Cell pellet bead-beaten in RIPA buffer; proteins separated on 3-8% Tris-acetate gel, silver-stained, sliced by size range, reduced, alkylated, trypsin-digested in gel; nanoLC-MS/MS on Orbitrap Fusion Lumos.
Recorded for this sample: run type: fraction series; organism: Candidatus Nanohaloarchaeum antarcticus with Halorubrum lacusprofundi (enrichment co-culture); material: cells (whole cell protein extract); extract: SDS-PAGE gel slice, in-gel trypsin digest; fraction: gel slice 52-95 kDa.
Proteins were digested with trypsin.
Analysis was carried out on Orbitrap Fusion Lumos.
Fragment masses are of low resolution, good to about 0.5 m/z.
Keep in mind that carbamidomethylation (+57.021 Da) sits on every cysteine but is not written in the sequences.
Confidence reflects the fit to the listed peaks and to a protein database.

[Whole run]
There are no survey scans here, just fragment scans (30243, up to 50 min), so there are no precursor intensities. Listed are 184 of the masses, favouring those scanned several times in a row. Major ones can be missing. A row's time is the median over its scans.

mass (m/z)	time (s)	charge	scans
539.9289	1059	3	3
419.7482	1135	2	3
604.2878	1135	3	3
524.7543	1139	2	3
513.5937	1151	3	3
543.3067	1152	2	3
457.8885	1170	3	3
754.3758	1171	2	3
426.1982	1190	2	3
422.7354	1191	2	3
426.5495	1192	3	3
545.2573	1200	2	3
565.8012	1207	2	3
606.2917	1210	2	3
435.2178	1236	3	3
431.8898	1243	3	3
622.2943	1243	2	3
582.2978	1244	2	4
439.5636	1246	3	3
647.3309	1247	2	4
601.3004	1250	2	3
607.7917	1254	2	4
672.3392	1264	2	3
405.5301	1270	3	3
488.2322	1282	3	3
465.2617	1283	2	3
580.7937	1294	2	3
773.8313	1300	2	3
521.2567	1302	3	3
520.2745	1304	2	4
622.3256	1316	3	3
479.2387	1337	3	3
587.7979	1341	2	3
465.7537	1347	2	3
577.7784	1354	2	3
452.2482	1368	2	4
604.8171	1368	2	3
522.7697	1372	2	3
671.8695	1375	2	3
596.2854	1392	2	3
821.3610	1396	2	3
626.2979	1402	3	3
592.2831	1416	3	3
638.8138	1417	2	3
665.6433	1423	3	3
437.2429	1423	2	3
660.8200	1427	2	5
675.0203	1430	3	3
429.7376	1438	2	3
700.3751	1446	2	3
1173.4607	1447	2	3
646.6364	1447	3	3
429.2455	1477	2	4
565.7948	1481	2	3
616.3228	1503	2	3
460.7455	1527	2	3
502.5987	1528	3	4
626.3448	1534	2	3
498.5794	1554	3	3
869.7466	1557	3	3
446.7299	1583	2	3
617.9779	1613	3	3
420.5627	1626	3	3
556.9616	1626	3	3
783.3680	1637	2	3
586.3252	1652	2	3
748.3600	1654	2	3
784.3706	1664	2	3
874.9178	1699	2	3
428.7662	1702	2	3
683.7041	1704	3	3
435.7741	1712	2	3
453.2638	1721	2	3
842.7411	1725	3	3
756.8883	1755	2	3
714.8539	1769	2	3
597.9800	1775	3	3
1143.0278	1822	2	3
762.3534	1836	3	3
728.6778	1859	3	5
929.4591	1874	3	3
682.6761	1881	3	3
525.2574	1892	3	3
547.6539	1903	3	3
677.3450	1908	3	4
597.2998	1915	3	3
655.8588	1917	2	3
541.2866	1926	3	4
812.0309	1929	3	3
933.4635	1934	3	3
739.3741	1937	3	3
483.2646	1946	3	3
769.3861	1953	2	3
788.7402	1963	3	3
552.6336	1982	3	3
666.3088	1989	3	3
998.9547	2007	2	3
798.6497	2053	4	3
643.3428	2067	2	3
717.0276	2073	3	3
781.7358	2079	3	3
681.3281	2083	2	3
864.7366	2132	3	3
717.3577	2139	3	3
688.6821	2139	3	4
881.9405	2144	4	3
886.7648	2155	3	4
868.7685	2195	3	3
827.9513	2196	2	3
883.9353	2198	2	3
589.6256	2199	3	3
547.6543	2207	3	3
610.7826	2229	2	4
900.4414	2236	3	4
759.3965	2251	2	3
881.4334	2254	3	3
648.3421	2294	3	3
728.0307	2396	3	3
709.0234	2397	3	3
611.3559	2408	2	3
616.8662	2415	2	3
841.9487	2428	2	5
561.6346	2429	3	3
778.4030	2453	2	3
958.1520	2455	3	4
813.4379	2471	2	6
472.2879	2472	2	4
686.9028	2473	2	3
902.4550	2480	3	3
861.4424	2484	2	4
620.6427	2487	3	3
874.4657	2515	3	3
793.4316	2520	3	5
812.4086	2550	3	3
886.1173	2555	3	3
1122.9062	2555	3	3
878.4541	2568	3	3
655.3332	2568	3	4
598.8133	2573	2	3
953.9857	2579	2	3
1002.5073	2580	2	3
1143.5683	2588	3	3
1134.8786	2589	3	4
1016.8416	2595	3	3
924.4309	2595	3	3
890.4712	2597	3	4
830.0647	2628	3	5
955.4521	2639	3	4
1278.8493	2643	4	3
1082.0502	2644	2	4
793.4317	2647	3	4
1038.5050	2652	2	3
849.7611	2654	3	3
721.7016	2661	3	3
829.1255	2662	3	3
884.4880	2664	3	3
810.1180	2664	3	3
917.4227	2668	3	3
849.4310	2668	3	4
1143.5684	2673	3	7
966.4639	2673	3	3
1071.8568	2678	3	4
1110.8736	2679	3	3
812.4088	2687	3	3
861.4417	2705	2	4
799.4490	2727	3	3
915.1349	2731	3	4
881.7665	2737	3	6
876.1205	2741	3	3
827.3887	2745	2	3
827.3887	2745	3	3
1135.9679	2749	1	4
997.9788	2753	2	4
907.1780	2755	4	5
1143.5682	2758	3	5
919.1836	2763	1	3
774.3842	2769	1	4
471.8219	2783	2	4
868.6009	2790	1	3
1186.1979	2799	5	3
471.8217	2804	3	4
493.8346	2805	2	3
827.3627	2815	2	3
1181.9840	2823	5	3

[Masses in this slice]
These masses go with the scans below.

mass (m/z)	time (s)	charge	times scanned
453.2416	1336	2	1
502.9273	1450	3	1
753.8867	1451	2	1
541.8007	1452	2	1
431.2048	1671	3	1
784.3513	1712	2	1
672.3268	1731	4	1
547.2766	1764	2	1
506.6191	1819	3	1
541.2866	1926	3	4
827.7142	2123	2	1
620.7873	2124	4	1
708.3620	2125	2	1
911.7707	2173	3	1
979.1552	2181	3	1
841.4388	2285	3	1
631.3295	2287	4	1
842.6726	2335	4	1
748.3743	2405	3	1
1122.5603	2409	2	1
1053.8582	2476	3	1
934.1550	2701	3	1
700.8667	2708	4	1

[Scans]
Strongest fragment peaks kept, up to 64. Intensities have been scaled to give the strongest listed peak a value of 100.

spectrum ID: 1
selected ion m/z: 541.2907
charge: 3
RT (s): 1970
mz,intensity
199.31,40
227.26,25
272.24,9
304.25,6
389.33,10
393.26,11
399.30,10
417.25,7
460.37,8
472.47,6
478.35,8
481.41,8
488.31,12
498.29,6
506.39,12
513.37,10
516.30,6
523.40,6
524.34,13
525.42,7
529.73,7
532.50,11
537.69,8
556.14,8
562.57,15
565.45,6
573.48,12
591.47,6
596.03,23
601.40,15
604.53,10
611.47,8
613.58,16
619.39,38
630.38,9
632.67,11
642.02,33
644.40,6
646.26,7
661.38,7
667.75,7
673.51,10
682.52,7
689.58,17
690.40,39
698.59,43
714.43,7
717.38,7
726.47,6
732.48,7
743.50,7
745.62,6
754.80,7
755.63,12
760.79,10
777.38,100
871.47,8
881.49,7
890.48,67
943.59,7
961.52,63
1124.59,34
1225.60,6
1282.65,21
What each peak is:
777.38	y7
890.48	y8
961.52	y9
698.59	y13++
199.31	a2
690.40	y6
619.39	y5
1124.59	y10
642.02	y12++
227.26	b2
1282.65	y12
689.58	y13-H2O++
613.58	y11++
601.40	y5-H2O
389.33	y7++
399.30	y3
604.53	y11-H2O++
481.41	y9++
732.48	b7
754.80	y14++
714.43	b7-H2O
661.38	b6
943.59	y9-H2O
1225.60	y11
498.29	b5
472.47	y9-H2O++
Ranked matches:
- ILLGTYALSAGYHDK, probability 99%

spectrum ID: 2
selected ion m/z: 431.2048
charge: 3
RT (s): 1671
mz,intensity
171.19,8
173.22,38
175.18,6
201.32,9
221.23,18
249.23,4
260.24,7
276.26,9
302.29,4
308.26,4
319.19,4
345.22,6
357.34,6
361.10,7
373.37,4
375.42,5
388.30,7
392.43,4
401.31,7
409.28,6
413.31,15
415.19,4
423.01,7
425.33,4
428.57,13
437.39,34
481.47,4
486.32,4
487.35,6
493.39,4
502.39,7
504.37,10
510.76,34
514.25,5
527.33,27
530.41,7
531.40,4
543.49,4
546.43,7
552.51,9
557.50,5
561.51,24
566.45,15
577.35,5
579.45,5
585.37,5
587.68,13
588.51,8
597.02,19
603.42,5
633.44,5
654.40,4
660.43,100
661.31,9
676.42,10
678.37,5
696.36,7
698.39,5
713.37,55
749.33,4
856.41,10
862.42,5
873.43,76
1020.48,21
What each peak is:
873.43	y6
713.37	y5
510.76	y7++
437.39	y6++
527.33	y4
561.51	y8++
1020.48	y7
597.02	y9++
413.31	y3
856.41	y6-NH3
552.51	y8-H2O++
276.26	y2
171.19	b2
401.31	b4-H2O
696.36	y5-NH3
175.18	y1
357.34	y5++
862.42	b7-NH3
579.45	b5
Ranked matches:
- VATFCWNHTR, probability 99%

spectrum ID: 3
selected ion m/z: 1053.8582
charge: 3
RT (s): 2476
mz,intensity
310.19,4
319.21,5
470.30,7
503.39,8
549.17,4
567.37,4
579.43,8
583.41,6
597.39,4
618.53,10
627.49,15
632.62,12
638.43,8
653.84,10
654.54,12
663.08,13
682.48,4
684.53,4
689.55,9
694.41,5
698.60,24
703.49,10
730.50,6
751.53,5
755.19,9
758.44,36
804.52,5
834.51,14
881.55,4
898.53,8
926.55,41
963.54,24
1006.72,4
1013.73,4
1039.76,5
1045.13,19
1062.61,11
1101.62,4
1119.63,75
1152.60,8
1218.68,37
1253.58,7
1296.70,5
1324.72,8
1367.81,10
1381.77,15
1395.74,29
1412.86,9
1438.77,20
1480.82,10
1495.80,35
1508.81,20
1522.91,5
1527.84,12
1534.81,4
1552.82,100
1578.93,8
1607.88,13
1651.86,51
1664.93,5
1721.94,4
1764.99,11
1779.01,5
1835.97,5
What each peak is:
1552.82	y16
1119.63	y11
1651.86	y17
926.55	b9
1218.68	y12
758.44	b7
1495.80	y15
1395.74	b14
698.60	b14++
963.54	y9
1438.77	y14
1508.81	b15
1381.77	y13
627.49	b6 or b12++
834.51	y8
663.08	b13++
1607.88	b16
1062.61	y10
1764.99	y18
618.53	b12-H2O++
1367.81	a14
1480.82	a15
703.49	y7
755.19	b15++
689.55	b14-H2O++
1152.60	b11
898.53	a9
503.39	y5
1324.72	b13
1253.58	b12
730.50	a7
1664.93	b17
1835.97	y19
804.52	b16++
1779.01	b19
319.21	y3
1296.70	a13
1721.94	b18
1101.62	y11-H2O
1534.81	y16-H2O
Ranked matches:
- VDRNAAMPAPETAAIVGGGYVGVEMAEALSGR, probability 99%

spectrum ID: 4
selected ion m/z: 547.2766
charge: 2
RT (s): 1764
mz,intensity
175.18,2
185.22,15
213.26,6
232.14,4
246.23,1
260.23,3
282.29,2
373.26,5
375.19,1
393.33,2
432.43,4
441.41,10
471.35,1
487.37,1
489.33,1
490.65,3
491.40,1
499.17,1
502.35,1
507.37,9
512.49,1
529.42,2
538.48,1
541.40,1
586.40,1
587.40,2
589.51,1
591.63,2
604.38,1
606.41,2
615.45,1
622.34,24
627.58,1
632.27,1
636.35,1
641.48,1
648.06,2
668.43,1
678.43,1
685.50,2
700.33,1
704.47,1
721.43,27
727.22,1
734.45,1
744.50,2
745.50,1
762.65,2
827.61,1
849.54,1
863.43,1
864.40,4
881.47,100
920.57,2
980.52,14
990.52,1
What each peak is:
881.47	y7
721.43	y6
622.34	y5
185.22	a2
980.52	y8
441.41	y7++
507.37	y4
213.26	b2
373.26	b3
864.40	y7-NH3
432.43	y7-H2O++
175.18	y1
Ranked matches:
- IVCVDNFAR, probability 99%

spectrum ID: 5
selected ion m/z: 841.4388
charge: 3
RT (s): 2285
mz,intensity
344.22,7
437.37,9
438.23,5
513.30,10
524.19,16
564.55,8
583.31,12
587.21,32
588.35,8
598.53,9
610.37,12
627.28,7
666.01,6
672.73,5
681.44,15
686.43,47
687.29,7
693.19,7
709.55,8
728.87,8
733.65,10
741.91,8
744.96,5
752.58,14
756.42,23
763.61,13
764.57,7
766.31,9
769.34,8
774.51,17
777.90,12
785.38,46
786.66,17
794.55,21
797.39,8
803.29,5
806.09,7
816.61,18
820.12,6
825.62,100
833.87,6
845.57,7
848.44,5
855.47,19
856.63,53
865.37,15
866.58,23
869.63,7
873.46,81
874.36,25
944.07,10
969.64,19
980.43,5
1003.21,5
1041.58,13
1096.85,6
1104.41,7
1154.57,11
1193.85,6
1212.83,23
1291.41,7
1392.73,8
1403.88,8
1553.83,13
What each peak is:
825.62	y18++
873.46	b8
856.63	y9
686.43	y7
785.38	y8
587.21	y6
874.36	b8 13C
1212.83	y13
756.42	b7-H2O
855.47	b8-H2O
969.64	y10
816.61	y18-H2O++
774.51	b7
524.19	b5
1553.83	b16
583.31	a6
1154.57	b11
513.30	y5-NH3
437.37	b8++
728.87	y16++
741.91	b15++
588.35	y6 13C
869.63	b18++
687.29	y7 13C
833.87	b17++
803.29	y25+++
Ranked matches:
- DHSLASYVPPSGVGDALAVVGNAAVR, probability 90%

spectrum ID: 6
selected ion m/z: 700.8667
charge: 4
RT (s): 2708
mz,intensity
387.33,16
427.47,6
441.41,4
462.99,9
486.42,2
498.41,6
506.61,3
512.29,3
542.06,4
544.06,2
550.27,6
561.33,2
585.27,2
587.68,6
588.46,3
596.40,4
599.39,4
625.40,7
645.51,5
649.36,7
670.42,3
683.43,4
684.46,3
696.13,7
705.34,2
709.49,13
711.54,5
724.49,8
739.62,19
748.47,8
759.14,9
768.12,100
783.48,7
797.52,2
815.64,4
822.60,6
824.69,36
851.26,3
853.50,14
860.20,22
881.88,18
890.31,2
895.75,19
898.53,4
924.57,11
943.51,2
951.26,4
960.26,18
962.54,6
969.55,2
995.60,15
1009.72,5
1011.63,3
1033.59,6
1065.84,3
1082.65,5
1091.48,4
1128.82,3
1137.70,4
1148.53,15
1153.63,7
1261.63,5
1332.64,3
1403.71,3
What each peak is:
768.12	y14++
824.69	y15++
860.20	y16++
895.75	y17++
739.62	y13++
881.88	y25+++
960.26	y18++
387.33	y3
759.14	y14-H2O++
783.48	b8
1153.63	b12
1009.72	y19++
1082.65	b11
599.39	b6
1011.63	b10
Ranked matches:
- ASPPFVALVEAALGSTDTTERNADVRL, probability 99%

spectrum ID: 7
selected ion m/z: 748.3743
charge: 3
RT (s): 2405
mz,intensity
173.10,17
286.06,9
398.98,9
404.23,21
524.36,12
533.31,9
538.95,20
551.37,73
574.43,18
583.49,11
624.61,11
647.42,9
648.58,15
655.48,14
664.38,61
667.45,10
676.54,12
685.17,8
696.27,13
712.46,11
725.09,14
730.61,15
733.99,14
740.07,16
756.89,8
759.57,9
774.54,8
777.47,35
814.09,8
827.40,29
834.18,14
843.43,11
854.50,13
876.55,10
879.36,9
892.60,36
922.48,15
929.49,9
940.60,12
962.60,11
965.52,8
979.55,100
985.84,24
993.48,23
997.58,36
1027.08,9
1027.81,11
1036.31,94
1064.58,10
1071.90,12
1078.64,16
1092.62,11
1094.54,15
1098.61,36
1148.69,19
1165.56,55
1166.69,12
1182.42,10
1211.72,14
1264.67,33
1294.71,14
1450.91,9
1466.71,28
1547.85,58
What each peak is:
979.55	y8 or b9
1036.31	y18++
551.37	y4
664.38	y5
1547.85	y13
1165.56	b11
892.60	y7
777.47	y6
1264.67	y11 or b12
1466.71	b14
985.84	y17++
404.23	y3
538.95	b10-H2O++
574.43	b11-H2O++
173.10	b2
1078.64	y9
1094.54	b10
725.09	b14-H2O++
733.99	b14++
696.27	b7
1166.69	b11 13C
676.54	b13++
1071.90	y19++
583.49	b11++
667.45	b13-H2O++
647.42	y5-NH3
1450.91	y12
533.31	y4-H2O
759.57	y6-H2O
774.54	y13++
Ranked matches:
- TATGVEHPWDAVSDLLFTQR, probability 99%

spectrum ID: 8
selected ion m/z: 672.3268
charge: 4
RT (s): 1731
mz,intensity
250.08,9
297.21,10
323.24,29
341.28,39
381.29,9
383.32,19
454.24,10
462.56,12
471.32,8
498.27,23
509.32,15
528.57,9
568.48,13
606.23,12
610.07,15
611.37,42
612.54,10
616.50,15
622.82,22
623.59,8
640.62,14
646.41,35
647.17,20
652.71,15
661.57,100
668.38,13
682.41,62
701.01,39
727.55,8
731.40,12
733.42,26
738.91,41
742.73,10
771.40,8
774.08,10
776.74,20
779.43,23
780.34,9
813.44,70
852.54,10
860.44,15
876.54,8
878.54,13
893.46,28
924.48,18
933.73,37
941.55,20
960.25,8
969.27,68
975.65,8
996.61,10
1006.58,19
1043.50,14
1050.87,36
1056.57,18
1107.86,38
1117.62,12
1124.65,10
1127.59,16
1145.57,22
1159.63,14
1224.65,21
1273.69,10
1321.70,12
What each peak is: no assignments
Ranked matches: unknown

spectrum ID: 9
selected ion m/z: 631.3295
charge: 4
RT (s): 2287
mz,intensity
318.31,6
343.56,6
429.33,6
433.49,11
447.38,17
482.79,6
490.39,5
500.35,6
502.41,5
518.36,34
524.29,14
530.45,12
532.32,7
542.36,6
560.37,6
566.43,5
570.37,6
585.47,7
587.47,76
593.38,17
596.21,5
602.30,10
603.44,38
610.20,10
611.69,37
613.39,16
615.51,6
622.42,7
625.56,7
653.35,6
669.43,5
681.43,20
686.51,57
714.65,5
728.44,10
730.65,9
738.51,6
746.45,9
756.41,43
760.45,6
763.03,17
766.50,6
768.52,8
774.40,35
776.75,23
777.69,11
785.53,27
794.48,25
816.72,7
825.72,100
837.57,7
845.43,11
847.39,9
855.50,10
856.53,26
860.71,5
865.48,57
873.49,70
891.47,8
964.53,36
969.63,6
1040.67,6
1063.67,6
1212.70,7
The same neutral mass as scan 5, at another charge and at about the same time. The peaks in common include scan 5's y6, y7, y8, y9, y10, y13, y16++ and y18++.
What each peak is:
825.72	y18++
587.47	y6
873.49	b8
686.51	y7
756.41	b7-H2O
774.40	b7
785.53	y8
856.53	y9
593.38	b6-H2O
524.29	b5
530.45	y5
728.44	y16++
855.50	b8-H2O
746.45	a7
1212.70	y13
570.37	y6-NH3
969.63	y10
1040.67	y11
669.43	y7-NH3
Ranked matches:
- DHSLASYVPPSGVGDALAVVGNAAVR, probability 99%

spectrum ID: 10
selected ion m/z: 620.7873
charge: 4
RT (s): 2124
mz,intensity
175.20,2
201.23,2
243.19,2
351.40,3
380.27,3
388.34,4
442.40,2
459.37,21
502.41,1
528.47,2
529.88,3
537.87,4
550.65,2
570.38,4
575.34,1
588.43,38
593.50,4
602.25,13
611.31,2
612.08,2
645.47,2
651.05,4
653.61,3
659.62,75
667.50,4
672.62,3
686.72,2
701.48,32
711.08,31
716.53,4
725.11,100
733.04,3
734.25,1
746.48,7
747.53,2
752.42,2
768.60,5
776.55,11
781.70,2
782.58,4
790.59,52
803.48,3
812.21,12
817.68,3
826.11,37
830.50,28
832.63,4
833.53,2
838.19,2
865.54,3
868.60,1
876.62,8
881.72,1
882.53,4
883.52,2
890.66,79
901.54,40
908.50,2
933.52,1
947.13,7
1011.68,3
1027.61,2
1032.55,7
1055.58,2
What each peak is:
725.11	b12++
890.66	b15++
659.62	b11++
790.59	b13++
901.54	y8
588.43	y5
826.11	b14++
701.48	y6
830.50	y7
459.37	y4
602.25	b10++
947.13	b16++
1032.55	y9
388.34	y3
537.87	b9++
570.38	y5-H2O
803.48	b6
1011.68	b17++
Ranked matches:
- DRPYRDEAAENMMAELEANVR, probability 99%

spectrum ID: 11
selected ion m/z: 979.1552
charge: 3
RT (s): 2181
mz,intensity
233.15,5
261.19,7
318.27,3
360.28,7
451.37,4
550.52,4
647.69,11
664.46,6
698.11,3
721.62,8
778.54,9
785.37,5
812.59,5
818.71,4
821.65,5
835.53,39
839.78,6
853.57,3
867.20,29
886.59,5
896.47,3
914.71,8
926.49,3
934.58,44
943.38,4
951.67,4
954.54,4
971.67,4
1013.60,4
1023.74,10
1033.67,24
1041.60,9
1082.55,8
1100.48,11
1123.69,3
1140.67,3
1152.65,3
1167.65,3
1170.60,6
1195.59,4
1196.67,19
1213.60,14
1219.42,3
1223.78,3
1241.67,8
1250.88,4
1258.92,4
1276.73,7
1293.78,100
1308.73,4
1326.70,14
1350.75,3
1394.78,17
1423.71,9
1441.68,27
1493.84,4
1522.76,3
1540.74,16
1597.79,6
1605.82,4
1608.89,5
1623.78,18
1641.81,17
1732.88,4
What each peak is:
1293.78	y11
934.58	y8
835.53	y7
1441.68	b14
1033.67	y9
1196.67	y10
1623.78	b16-H2O
1641.81	b16
1394.78	y12
1540.74	b15
1213.60	b12
1326.70	b13
647.69	y11++
1100.48	b11
1041.60	b20-H2O++
1423.71	b14-H2O
778.54	y6
721.62	b14++
1082.55	b11-H2O
1276.73	y11-NH3
664.46	y5
812.59	b16-H2O++
1608.89	y14
821.65	b16++
1308.73	b13-H2O
550.52	y4
1195.59	b12-H2O
451.37	y3
1493.84	y13
951.67	b18++
698.11	y12++
896.47	b9-H2O
1522.76	b15-H2O
Ranked matches:
- EAAESTTSHGELLDVTPYVVGNNVYLR picked at isotope +1, probability 99%

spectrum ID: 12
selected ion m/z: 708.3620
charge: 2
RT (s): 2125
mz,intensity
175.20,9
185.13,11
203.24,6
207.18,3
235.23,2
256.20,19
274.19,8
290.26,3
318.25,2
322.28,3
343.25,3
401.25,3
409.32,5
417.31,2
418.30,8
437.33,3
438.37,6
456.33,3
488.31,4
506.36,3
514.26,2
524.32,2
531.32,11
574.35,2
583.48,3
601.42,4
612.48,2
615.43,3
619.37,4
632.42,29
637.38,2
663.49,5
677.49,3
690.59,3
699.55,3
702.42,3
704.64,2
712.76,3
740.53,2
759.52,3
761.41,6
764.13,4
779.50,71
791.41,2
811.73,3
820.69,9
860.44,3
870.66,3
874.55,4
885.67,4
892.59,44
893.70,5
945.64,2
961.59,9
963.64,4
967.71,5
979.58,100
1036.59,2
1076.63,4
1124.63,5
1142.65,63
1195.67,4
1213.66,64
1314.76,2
What each peak is:
979.58	y8
779.50	y6
1213.66	y10
1142.65	y9
892.59	y7
632.42	y5
256.20	b3-H2O
531.32	y4
185.13	b2-H2O
961.59	y8-H2O
175.20	y1 or a2
274.19	b3
418.30	y3
203.24	b2
761.41	y6-H2O
409.32	a4
893.70	y7 13C
1124.63	y9-H2O
874.55	y7-H2O
1195.67	y10-H2O
619.37	b6-H2O
506.36	b5-H2O
401.25	y3-NH3
437.33	b4
699.55	precursor-H2O++
290.26	y2
615.43	y5-NH3
637.38	b6
524.32	b5
1314.76	y11
514.26	y4-NH3
Ranked matches:
- TTAYSLFTLQDR, probability 99%

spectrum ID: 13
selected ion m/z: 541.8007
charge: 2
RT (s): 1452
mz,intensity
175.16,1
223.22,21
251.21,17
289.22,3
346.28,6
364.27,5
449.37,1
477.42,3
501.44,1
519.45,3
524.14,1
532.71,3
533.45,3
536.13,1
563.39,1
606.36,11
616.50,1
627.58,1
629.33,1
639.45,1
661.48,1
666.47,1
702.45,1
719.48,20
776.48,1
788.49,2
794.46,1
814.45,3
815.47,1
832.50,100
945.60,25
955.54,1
What each peak is:
832.50	y7
945.60	y8
223.22	a2
719.48	y6
251.21	b2
606.36	y5
346.28	b3-H2O
364.27	b3
519.45	y4
289.22	y2
477.42	b4
814.45	y7-H2O
532.71	precursor-H2O++
794.46	b7
175.16	y1
Ranked matches:
- HILISTENR, probability 99%

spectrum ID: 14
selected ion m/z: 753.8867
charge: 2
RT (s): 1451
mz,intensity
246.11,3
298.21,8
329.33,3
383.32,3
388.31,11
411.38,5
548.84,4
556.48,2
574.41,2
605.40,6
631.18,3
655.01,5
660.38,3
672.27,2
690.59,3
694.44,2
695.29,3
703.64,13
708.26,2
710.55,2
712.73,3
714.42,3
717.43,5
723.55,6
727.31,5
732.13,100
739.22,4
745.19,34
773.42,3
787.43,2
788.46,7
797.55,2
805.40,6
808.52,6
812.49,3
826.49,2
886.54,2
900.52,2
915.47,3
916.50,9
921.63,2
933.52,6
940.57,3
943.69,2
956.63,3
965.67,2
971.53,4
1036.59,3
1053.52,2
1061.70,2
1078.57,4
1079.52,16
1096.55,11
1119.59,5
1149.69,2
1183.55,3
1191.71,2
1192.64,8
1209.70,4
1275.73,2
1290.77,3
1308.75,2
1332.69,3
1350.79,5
What each peak is:
745.19	precursor-H2O++
1079.52	y10-NH3
703.64	y13++
388.31	y3
1096.55	y10
916.50	y9-NH3
298.21	b3
1192.64	y11-NH3
788.46	y8-NH3
933.52	y9
805.40	y8
605.40	y11++
1119.59	b11
655.01	y12++
411.38	b4
717.43	y7-NH3
1078.57	y10-H2O
548.84	y10++
1209.70	y11
915.47	y9-H2O
812.49	b8-H2O
1290.77	y12-H2O
660.38	y6-NH3
773.42	b7
383.32	a4
1332.69	b13
556.48	b5-H2O
574.41	b5
900.52	b9-NH3
1191.71	y11-H2O
1308.75	y12
787.43	y8-H2O
1275.73	b12
Ranked matches:
- TPVIYQAGSSDRGR, probability 99%

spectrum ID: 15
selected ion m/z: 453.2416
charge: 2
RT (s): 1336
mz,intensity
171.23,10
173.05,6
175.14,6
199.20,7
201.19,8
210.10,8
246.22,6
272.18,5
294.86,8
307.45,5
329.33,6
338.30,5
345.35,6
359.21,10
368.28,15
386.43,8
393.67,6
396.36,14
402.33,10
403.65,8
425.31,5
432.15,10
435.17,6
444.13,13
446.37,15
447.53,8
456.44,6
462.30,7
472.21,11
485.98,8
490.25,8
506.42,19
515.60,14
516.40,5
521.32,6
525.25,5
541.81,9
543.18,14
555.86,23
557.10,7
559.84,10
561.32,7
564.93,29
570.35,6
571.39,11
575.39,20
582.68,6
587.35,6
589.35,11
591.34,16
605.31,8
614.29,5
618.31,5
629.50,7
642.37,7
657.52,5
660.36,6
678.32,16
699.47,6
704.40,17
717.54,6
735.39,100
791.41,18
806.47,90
What each peak is:
735.39	y6
806.47	y7
575.39	y5
368.28	y6++
446.37	y4
543.18	b5-H2O
171.23	b2
642.37	b6-H2O
561.32	b5
345.35	y3
660.36	b6
246.22	y2
Ranked matches:
- VACETVVK, probability 99%

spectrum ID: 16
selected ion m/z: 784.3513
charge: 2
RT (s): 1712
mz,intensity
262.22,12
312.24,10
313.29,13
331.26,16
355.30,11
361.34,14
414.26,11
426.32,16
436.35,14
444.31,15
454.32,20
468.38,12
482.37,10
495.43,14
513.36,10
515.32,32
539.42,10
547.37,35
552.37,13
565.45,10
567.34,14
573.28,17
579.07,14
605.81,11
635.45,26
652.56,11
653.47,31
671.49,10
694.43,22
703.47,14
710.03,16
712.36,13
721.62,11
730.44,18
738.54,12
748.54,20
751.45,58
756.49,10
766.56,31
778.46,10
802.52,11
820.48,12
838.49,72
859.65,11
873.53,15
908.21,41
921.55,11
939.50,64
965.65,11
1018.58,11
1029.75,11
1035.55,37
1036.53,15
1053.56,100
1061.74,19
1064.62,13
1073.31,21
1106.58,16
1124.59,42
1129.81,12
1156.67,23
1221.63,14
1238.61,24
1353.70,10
What each peak is:
1053.56	y10
838.49	y8
939.50	y9
751.45	y7
1124.59	y11
547.37	y5
515.32	b5
1238.61	y12
694.43	y6
730.44	b7
1106.58	y11-H2O
426.32	b4-H2O
444.31	b4
1221.63	y12-NH3
361.34	y3
712.36	b7-H2O
820.48	y8-H2O
262.22	y2
921.55	y9-H2O
312.24	b3-H2O
1353.70	y13
Ranked matches:
- (ac)-ATDNANTSGFGEVSR, probability 99%

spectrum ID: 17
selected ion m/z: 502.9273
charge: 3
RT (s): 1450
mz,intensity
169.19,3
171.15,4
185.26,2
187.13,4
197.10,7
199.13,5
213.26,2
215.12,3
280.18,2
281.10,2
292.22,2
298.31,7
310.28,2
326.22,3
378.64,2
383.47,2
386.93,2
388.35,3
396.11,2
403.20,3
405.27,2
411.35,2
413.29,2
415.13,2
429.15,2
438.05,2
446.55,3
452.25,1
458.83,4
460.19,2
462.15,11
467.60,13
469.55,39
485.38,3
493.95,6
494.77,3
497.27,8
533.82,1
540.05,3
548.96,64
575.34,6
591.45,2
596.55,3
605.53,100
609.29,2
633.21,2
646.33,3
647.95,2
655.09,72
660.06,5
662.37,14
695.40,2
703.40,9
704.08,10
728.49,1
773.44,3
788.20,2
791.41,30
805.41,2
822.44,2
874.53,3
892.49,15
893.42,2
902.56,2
Same neutral mass as scan 14, at another charge and at about the same time. Recurring here: that scan's b3, b7, y3, y8, y10++, y11++, y12++ and y13++.
What each peak is:
605.53	y11++
655.09	y12++
548.96	y10++
469.55	y13+++
467.60	y9++
703.40	y13++
298.31	b3
199.13	b2
171.15	a2
388.35	y3
403.20	y8++
773.44	b7
485.38	y4-H2O
805.41	y8
Ranked matches:
- TPVIYQAGSSDRGR, probability 99%

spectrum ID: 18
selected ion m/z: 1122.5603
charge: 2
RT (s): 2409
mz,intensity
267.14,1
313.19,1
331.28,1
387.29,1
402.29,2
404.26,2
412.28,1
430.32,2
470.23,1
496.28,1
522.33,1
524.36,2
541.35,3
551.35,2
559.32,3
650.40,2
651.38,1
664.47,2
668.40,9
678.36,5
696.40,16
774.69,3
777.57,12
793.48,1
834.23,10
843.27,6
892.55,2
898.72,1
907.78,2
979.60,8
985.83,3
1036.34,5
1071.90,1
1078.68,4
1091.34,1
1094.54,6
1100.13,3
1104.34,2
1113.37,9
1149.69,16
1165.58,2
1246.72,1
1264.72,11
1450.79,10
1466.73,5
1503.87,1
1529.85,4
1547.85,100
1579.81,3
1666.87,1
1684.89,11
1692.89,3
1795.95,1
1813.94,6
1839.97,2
What each peak is:
1547.85	y13
696.40	b7
1149.69	y10
777.57	y6
1264.72	y11
1684.89	y14
1450.79	y12
834.23	y14-H2O++
668.40	a7
1113.37	precursor-H2O++
1813.94	y15
1094.54	b10
843.27	y14++
1466.73	b14
1036.34	y18++
678.36	b7-H2O
1078.68	y9
1529.85	y13-H2O
541.35	b6-H2O
774.69	y13++
1692.89	b16
985.83	y17++
559.32	b6
1579.81	b15
1165.58	b11
551.35	y4
664.47	y5
892.55	y7
404.26	y3
1839.97	b17
430.32	b5
412.28	b5-H2O
1795.95	y15-H2O
1666.87	y14-H2O
313.19	b4-H2O
793.48	b8
Ranked matches:
- TATGVEHPWDAVSDLLFTQR picked at isotope +1, probability 99%

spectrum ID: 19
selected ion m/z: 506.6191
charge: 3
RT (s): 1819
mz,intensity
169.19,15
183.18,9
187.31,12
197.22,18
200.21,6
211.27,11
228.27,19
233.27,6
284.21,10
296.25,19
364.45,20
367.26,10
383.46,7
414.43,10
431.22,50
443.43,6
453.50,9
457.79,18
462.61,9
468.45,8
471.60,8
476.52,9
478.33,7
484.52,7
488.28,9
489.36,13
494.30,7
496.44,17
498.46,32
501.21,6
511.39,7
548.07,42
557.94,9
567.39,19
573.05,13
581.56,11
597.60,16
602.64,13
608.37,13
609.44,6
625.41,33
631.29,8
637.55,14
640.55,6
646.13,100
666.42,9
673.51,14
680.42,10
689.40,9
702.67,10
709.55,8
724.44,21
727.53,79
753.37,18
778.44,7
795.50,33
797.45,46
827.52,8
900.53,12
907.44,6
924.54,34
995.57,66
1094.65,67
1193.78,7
What each peak is:
646.13	y12++
1094.65	y10
995.57	y9
431.22	y12+++
548.07	y10++
924.54	y8
625.41	y5
795.50	y7
498.46	y9++
724.44	y6
228.27	b2
597.60	y11++
489.36	y9-H2O++
608.37	y5-NH3
284.21	y2
778.44	y7-NH3
494.30	y4-NH3
383.46	y3
511.39	y4
1193.78	y11
907.44	y8-NH3
609.44	y5-NH3 13C
200.21	a2
Ranked matches:
- INPVVAEAVNQVHK, probability 99%

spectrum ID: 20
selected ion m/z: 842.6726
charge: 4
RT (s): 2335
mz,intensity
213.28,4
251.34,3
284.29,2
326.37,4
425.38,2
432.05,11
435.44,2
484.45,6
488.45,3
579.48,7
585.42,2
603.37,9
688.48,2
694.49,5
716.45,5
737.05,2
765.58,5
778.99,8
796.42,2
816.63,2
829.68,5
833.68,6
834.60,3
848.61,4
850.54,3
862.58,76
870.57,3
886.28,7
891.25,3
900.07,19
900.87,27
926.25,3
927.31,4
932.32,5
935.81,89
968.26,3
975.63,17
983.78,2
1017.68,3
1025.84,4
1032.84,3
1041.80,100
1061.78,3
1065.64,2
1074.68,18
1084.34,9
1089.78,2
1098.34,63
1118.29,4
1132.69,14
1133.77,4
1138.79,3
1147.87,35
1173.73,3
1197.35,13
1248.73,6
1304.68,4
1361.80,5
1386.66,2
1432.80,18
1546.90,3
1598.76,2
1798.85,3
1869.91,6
What each peak is:
1041.80	b19++
935.81	b17++
862.58	y8
1098.34	b20++
1147.87	b21++
900.07	b16++
1074.68	y10
975.63	y9
1132.69	b10
1197.35	b22++
432.05	y8++
778.99	b14++
579.48	y5
484.45	b4
1869.91	b17
765.58	y7
694.49	y6
1133.77	b10 13C
1304.68	b12
870.57	b8
1173.73	y11
1798.85	b16
488.45	y9++
1017.68	b9
1138.79	b21-H2O++
Ranked matches:
- RIVDGETVFDGDHDEIAPDLVVIPADGFDLK, probability 99%

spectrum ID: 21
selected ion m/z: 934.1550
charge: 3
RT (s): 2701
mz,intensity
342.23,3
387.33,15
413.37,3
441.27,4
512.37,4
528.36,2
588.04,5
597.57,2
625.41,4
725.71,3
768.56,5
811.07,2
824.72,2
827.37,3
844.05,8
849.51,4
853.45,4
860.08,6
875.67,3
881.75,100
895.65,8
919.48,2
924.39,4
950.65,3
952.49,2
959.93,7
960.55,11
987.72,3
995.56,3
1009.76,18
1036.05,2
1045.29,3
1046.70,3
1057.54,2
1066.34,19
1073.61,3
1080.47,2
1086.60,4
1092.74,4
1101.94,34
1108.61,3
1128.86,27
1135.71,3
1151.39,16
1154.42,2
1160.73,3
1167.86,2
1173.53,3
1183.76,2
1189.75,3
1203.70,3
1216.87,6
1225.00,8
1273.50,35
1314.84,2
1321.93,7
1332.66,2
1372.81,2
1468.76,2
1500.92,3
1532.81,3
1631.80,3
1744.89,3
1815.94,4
The same neutral mass as scan 6, at another charge and at about the same time. The peaks in common include that scan's y3, y15++, y16++, y17++, y18++, y19++ and y25+++.
What each peak is:
881.75	y25+++
1273.50	y24++
1101.94	y21++
1066.34	y20++
1009.76	y19++
1151.39	y22++
387.33	y3
1225.00	y23++
895.65	y17++
1321.93	y25++
959.93	y18++
860.08	y16++
588.04	y10++
1135.71	b12-H2O
1073.61	y9
824.72	y15++
Ranked matches:
- ASPPFVALVEAALGSTDTTERNADVRL, probability 99%

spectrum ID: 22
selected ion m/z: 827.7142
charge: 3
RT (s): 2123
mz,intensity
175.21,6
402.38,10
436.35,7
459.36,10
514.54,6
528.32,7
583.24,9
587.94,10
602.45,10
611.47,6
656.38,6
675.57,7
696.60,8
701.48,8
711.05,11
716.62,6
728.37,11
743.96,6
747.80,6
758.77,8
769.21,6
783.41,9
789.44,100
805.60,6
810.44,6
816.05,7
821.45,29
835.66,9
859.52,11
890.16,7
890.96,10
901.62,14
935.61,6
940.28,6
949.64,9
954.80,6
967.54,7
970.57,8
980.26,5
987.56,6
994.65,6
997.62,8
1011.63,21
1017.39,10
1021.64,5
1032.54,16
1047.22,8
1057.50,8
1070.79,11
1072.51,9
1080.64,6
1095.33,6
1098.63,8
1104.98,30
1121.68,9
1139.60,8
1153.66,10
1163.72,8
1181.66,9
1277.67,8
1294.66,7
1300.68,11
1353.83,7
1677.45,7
What each peak is:
789.44	y20+++
1104.98	y19++
821.45	precursor-H2O+++
1011.63	b17++
1032.54	y9
901.62	y8
1300.68	b11-NH3
459.36	y4
402.38	b6++
602.45	b10++
1153.66	b20++
1277.67	y11
1163.72	y10
701.48	y6
1047.22	b18++
1057.50	b9-NH3
175.21	y1
Ranked matches:
- DRPYRDEAAENMMAELEANVR picked at isotope +1, probability 99%

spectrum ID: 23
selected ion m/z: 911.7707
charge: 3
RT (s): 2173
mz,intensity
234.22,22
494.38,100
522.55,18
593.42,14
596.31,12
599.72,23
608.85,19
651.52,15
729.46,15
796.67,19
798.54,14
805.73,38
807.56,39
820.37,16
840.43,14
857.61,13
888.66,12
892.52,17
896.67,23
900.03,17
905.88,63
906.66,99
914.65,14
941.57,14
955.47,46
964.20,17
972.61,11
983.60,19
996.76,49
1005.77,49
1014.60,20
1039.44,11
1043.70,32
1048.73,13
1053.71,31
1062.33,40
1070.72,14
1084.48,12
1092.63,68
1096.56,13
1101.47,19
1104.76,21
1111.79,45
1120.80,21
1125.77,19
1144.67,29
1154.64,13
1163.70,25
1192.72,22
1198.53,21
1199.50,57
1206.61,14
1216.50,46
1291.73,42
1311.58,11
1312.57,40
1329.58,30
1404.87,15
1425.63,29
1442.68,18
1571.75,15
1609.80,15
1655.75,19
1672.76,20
What each peak is:
494.38	y4
906.66	y8
905.88	precursor-H2O+++
1199.50	b10-NH3
996.76	y17++
1005.77	b17-H2O++
1216.50	b10
1111.79	b19-H2O++
1291.73	y11
1062.33	b18-H2O++
807.56	y7
1043.70	y9
1329.58	b11
1144.67	y10
1425.63	b12-NH3
234.22	y2
1198.53	b10-H2O
1120.80	b19++
1014.60	b17++
1672.76	b14-H2O
608.85	b10++
796.67	y20+++
1101.47	b9
1125.77	y19++
1442.68	b12
522.55	y9++
964.20	b16++
820.37	y21+++
1404.87	y12
1571.75	b13-H2O
914.65	b15++
840.43	b7-NH3
593.42	y5
1084.48	b9-NH3
888.66	y8-H2O
596.31	b5-NH3
1311.58	b11-H2O
Ranked matches:
- QFAHEEDDEDILFTHVTLVPYSK, probability 99%

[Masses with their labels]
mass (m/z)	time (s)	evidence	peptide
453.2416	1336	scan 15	VACETVVK
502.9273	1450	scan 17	TPVIYQAGSSDRGR
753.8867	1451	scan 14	TPVIYQAGSSDRGR
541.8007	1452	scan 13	HILISTENR
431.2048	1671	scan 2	VATFCWNHTR
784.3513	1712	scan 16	(ac)-ATDNANTSGFGEVSR
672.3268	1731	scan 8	no label
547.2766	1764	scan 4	IVCVDNFAR
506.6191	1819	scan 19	INPVVAEAVNQVHK
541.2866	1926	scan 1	ILLGTYALSAGYHDK
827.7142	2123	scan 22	DRPYRDEAAENMMAELEANVR picked at isotope +1
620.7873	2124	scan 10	DRPYRDEAAENMMAELEANVR
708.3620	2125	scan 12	TTAYSLFTLQDR
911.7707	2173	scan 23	QFAHEEDDEDILFTHVTLVPYSK
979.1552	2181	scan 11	EAAESTTSHGELLDVTPYVVGNNVYLR picked at isotope +1
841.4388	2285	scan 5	DHSLASYVPPSGVGDALAVVGNAAVR
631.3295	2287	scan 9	DHSLASYVPPSGVGDALAVVGNAAVR
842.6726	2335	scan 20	RIVDGETVFDGDHDEIAPDLVVIPADGFDLK
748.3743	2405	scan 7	TATGVEHPWDAVSDLLFTQR
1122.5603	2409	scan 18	TATGVEHPWDAVSDLLFTQR picked at isotope +1
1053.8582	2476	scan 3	VDRNAAMPAPETAAIVGGGYVGVEMAEALSGR
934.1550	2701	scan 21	ASPPFVALVEAALGSTDTTERNADVRL
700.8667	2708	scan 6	ASPPFVALVEAALGSTDTTERNADVRL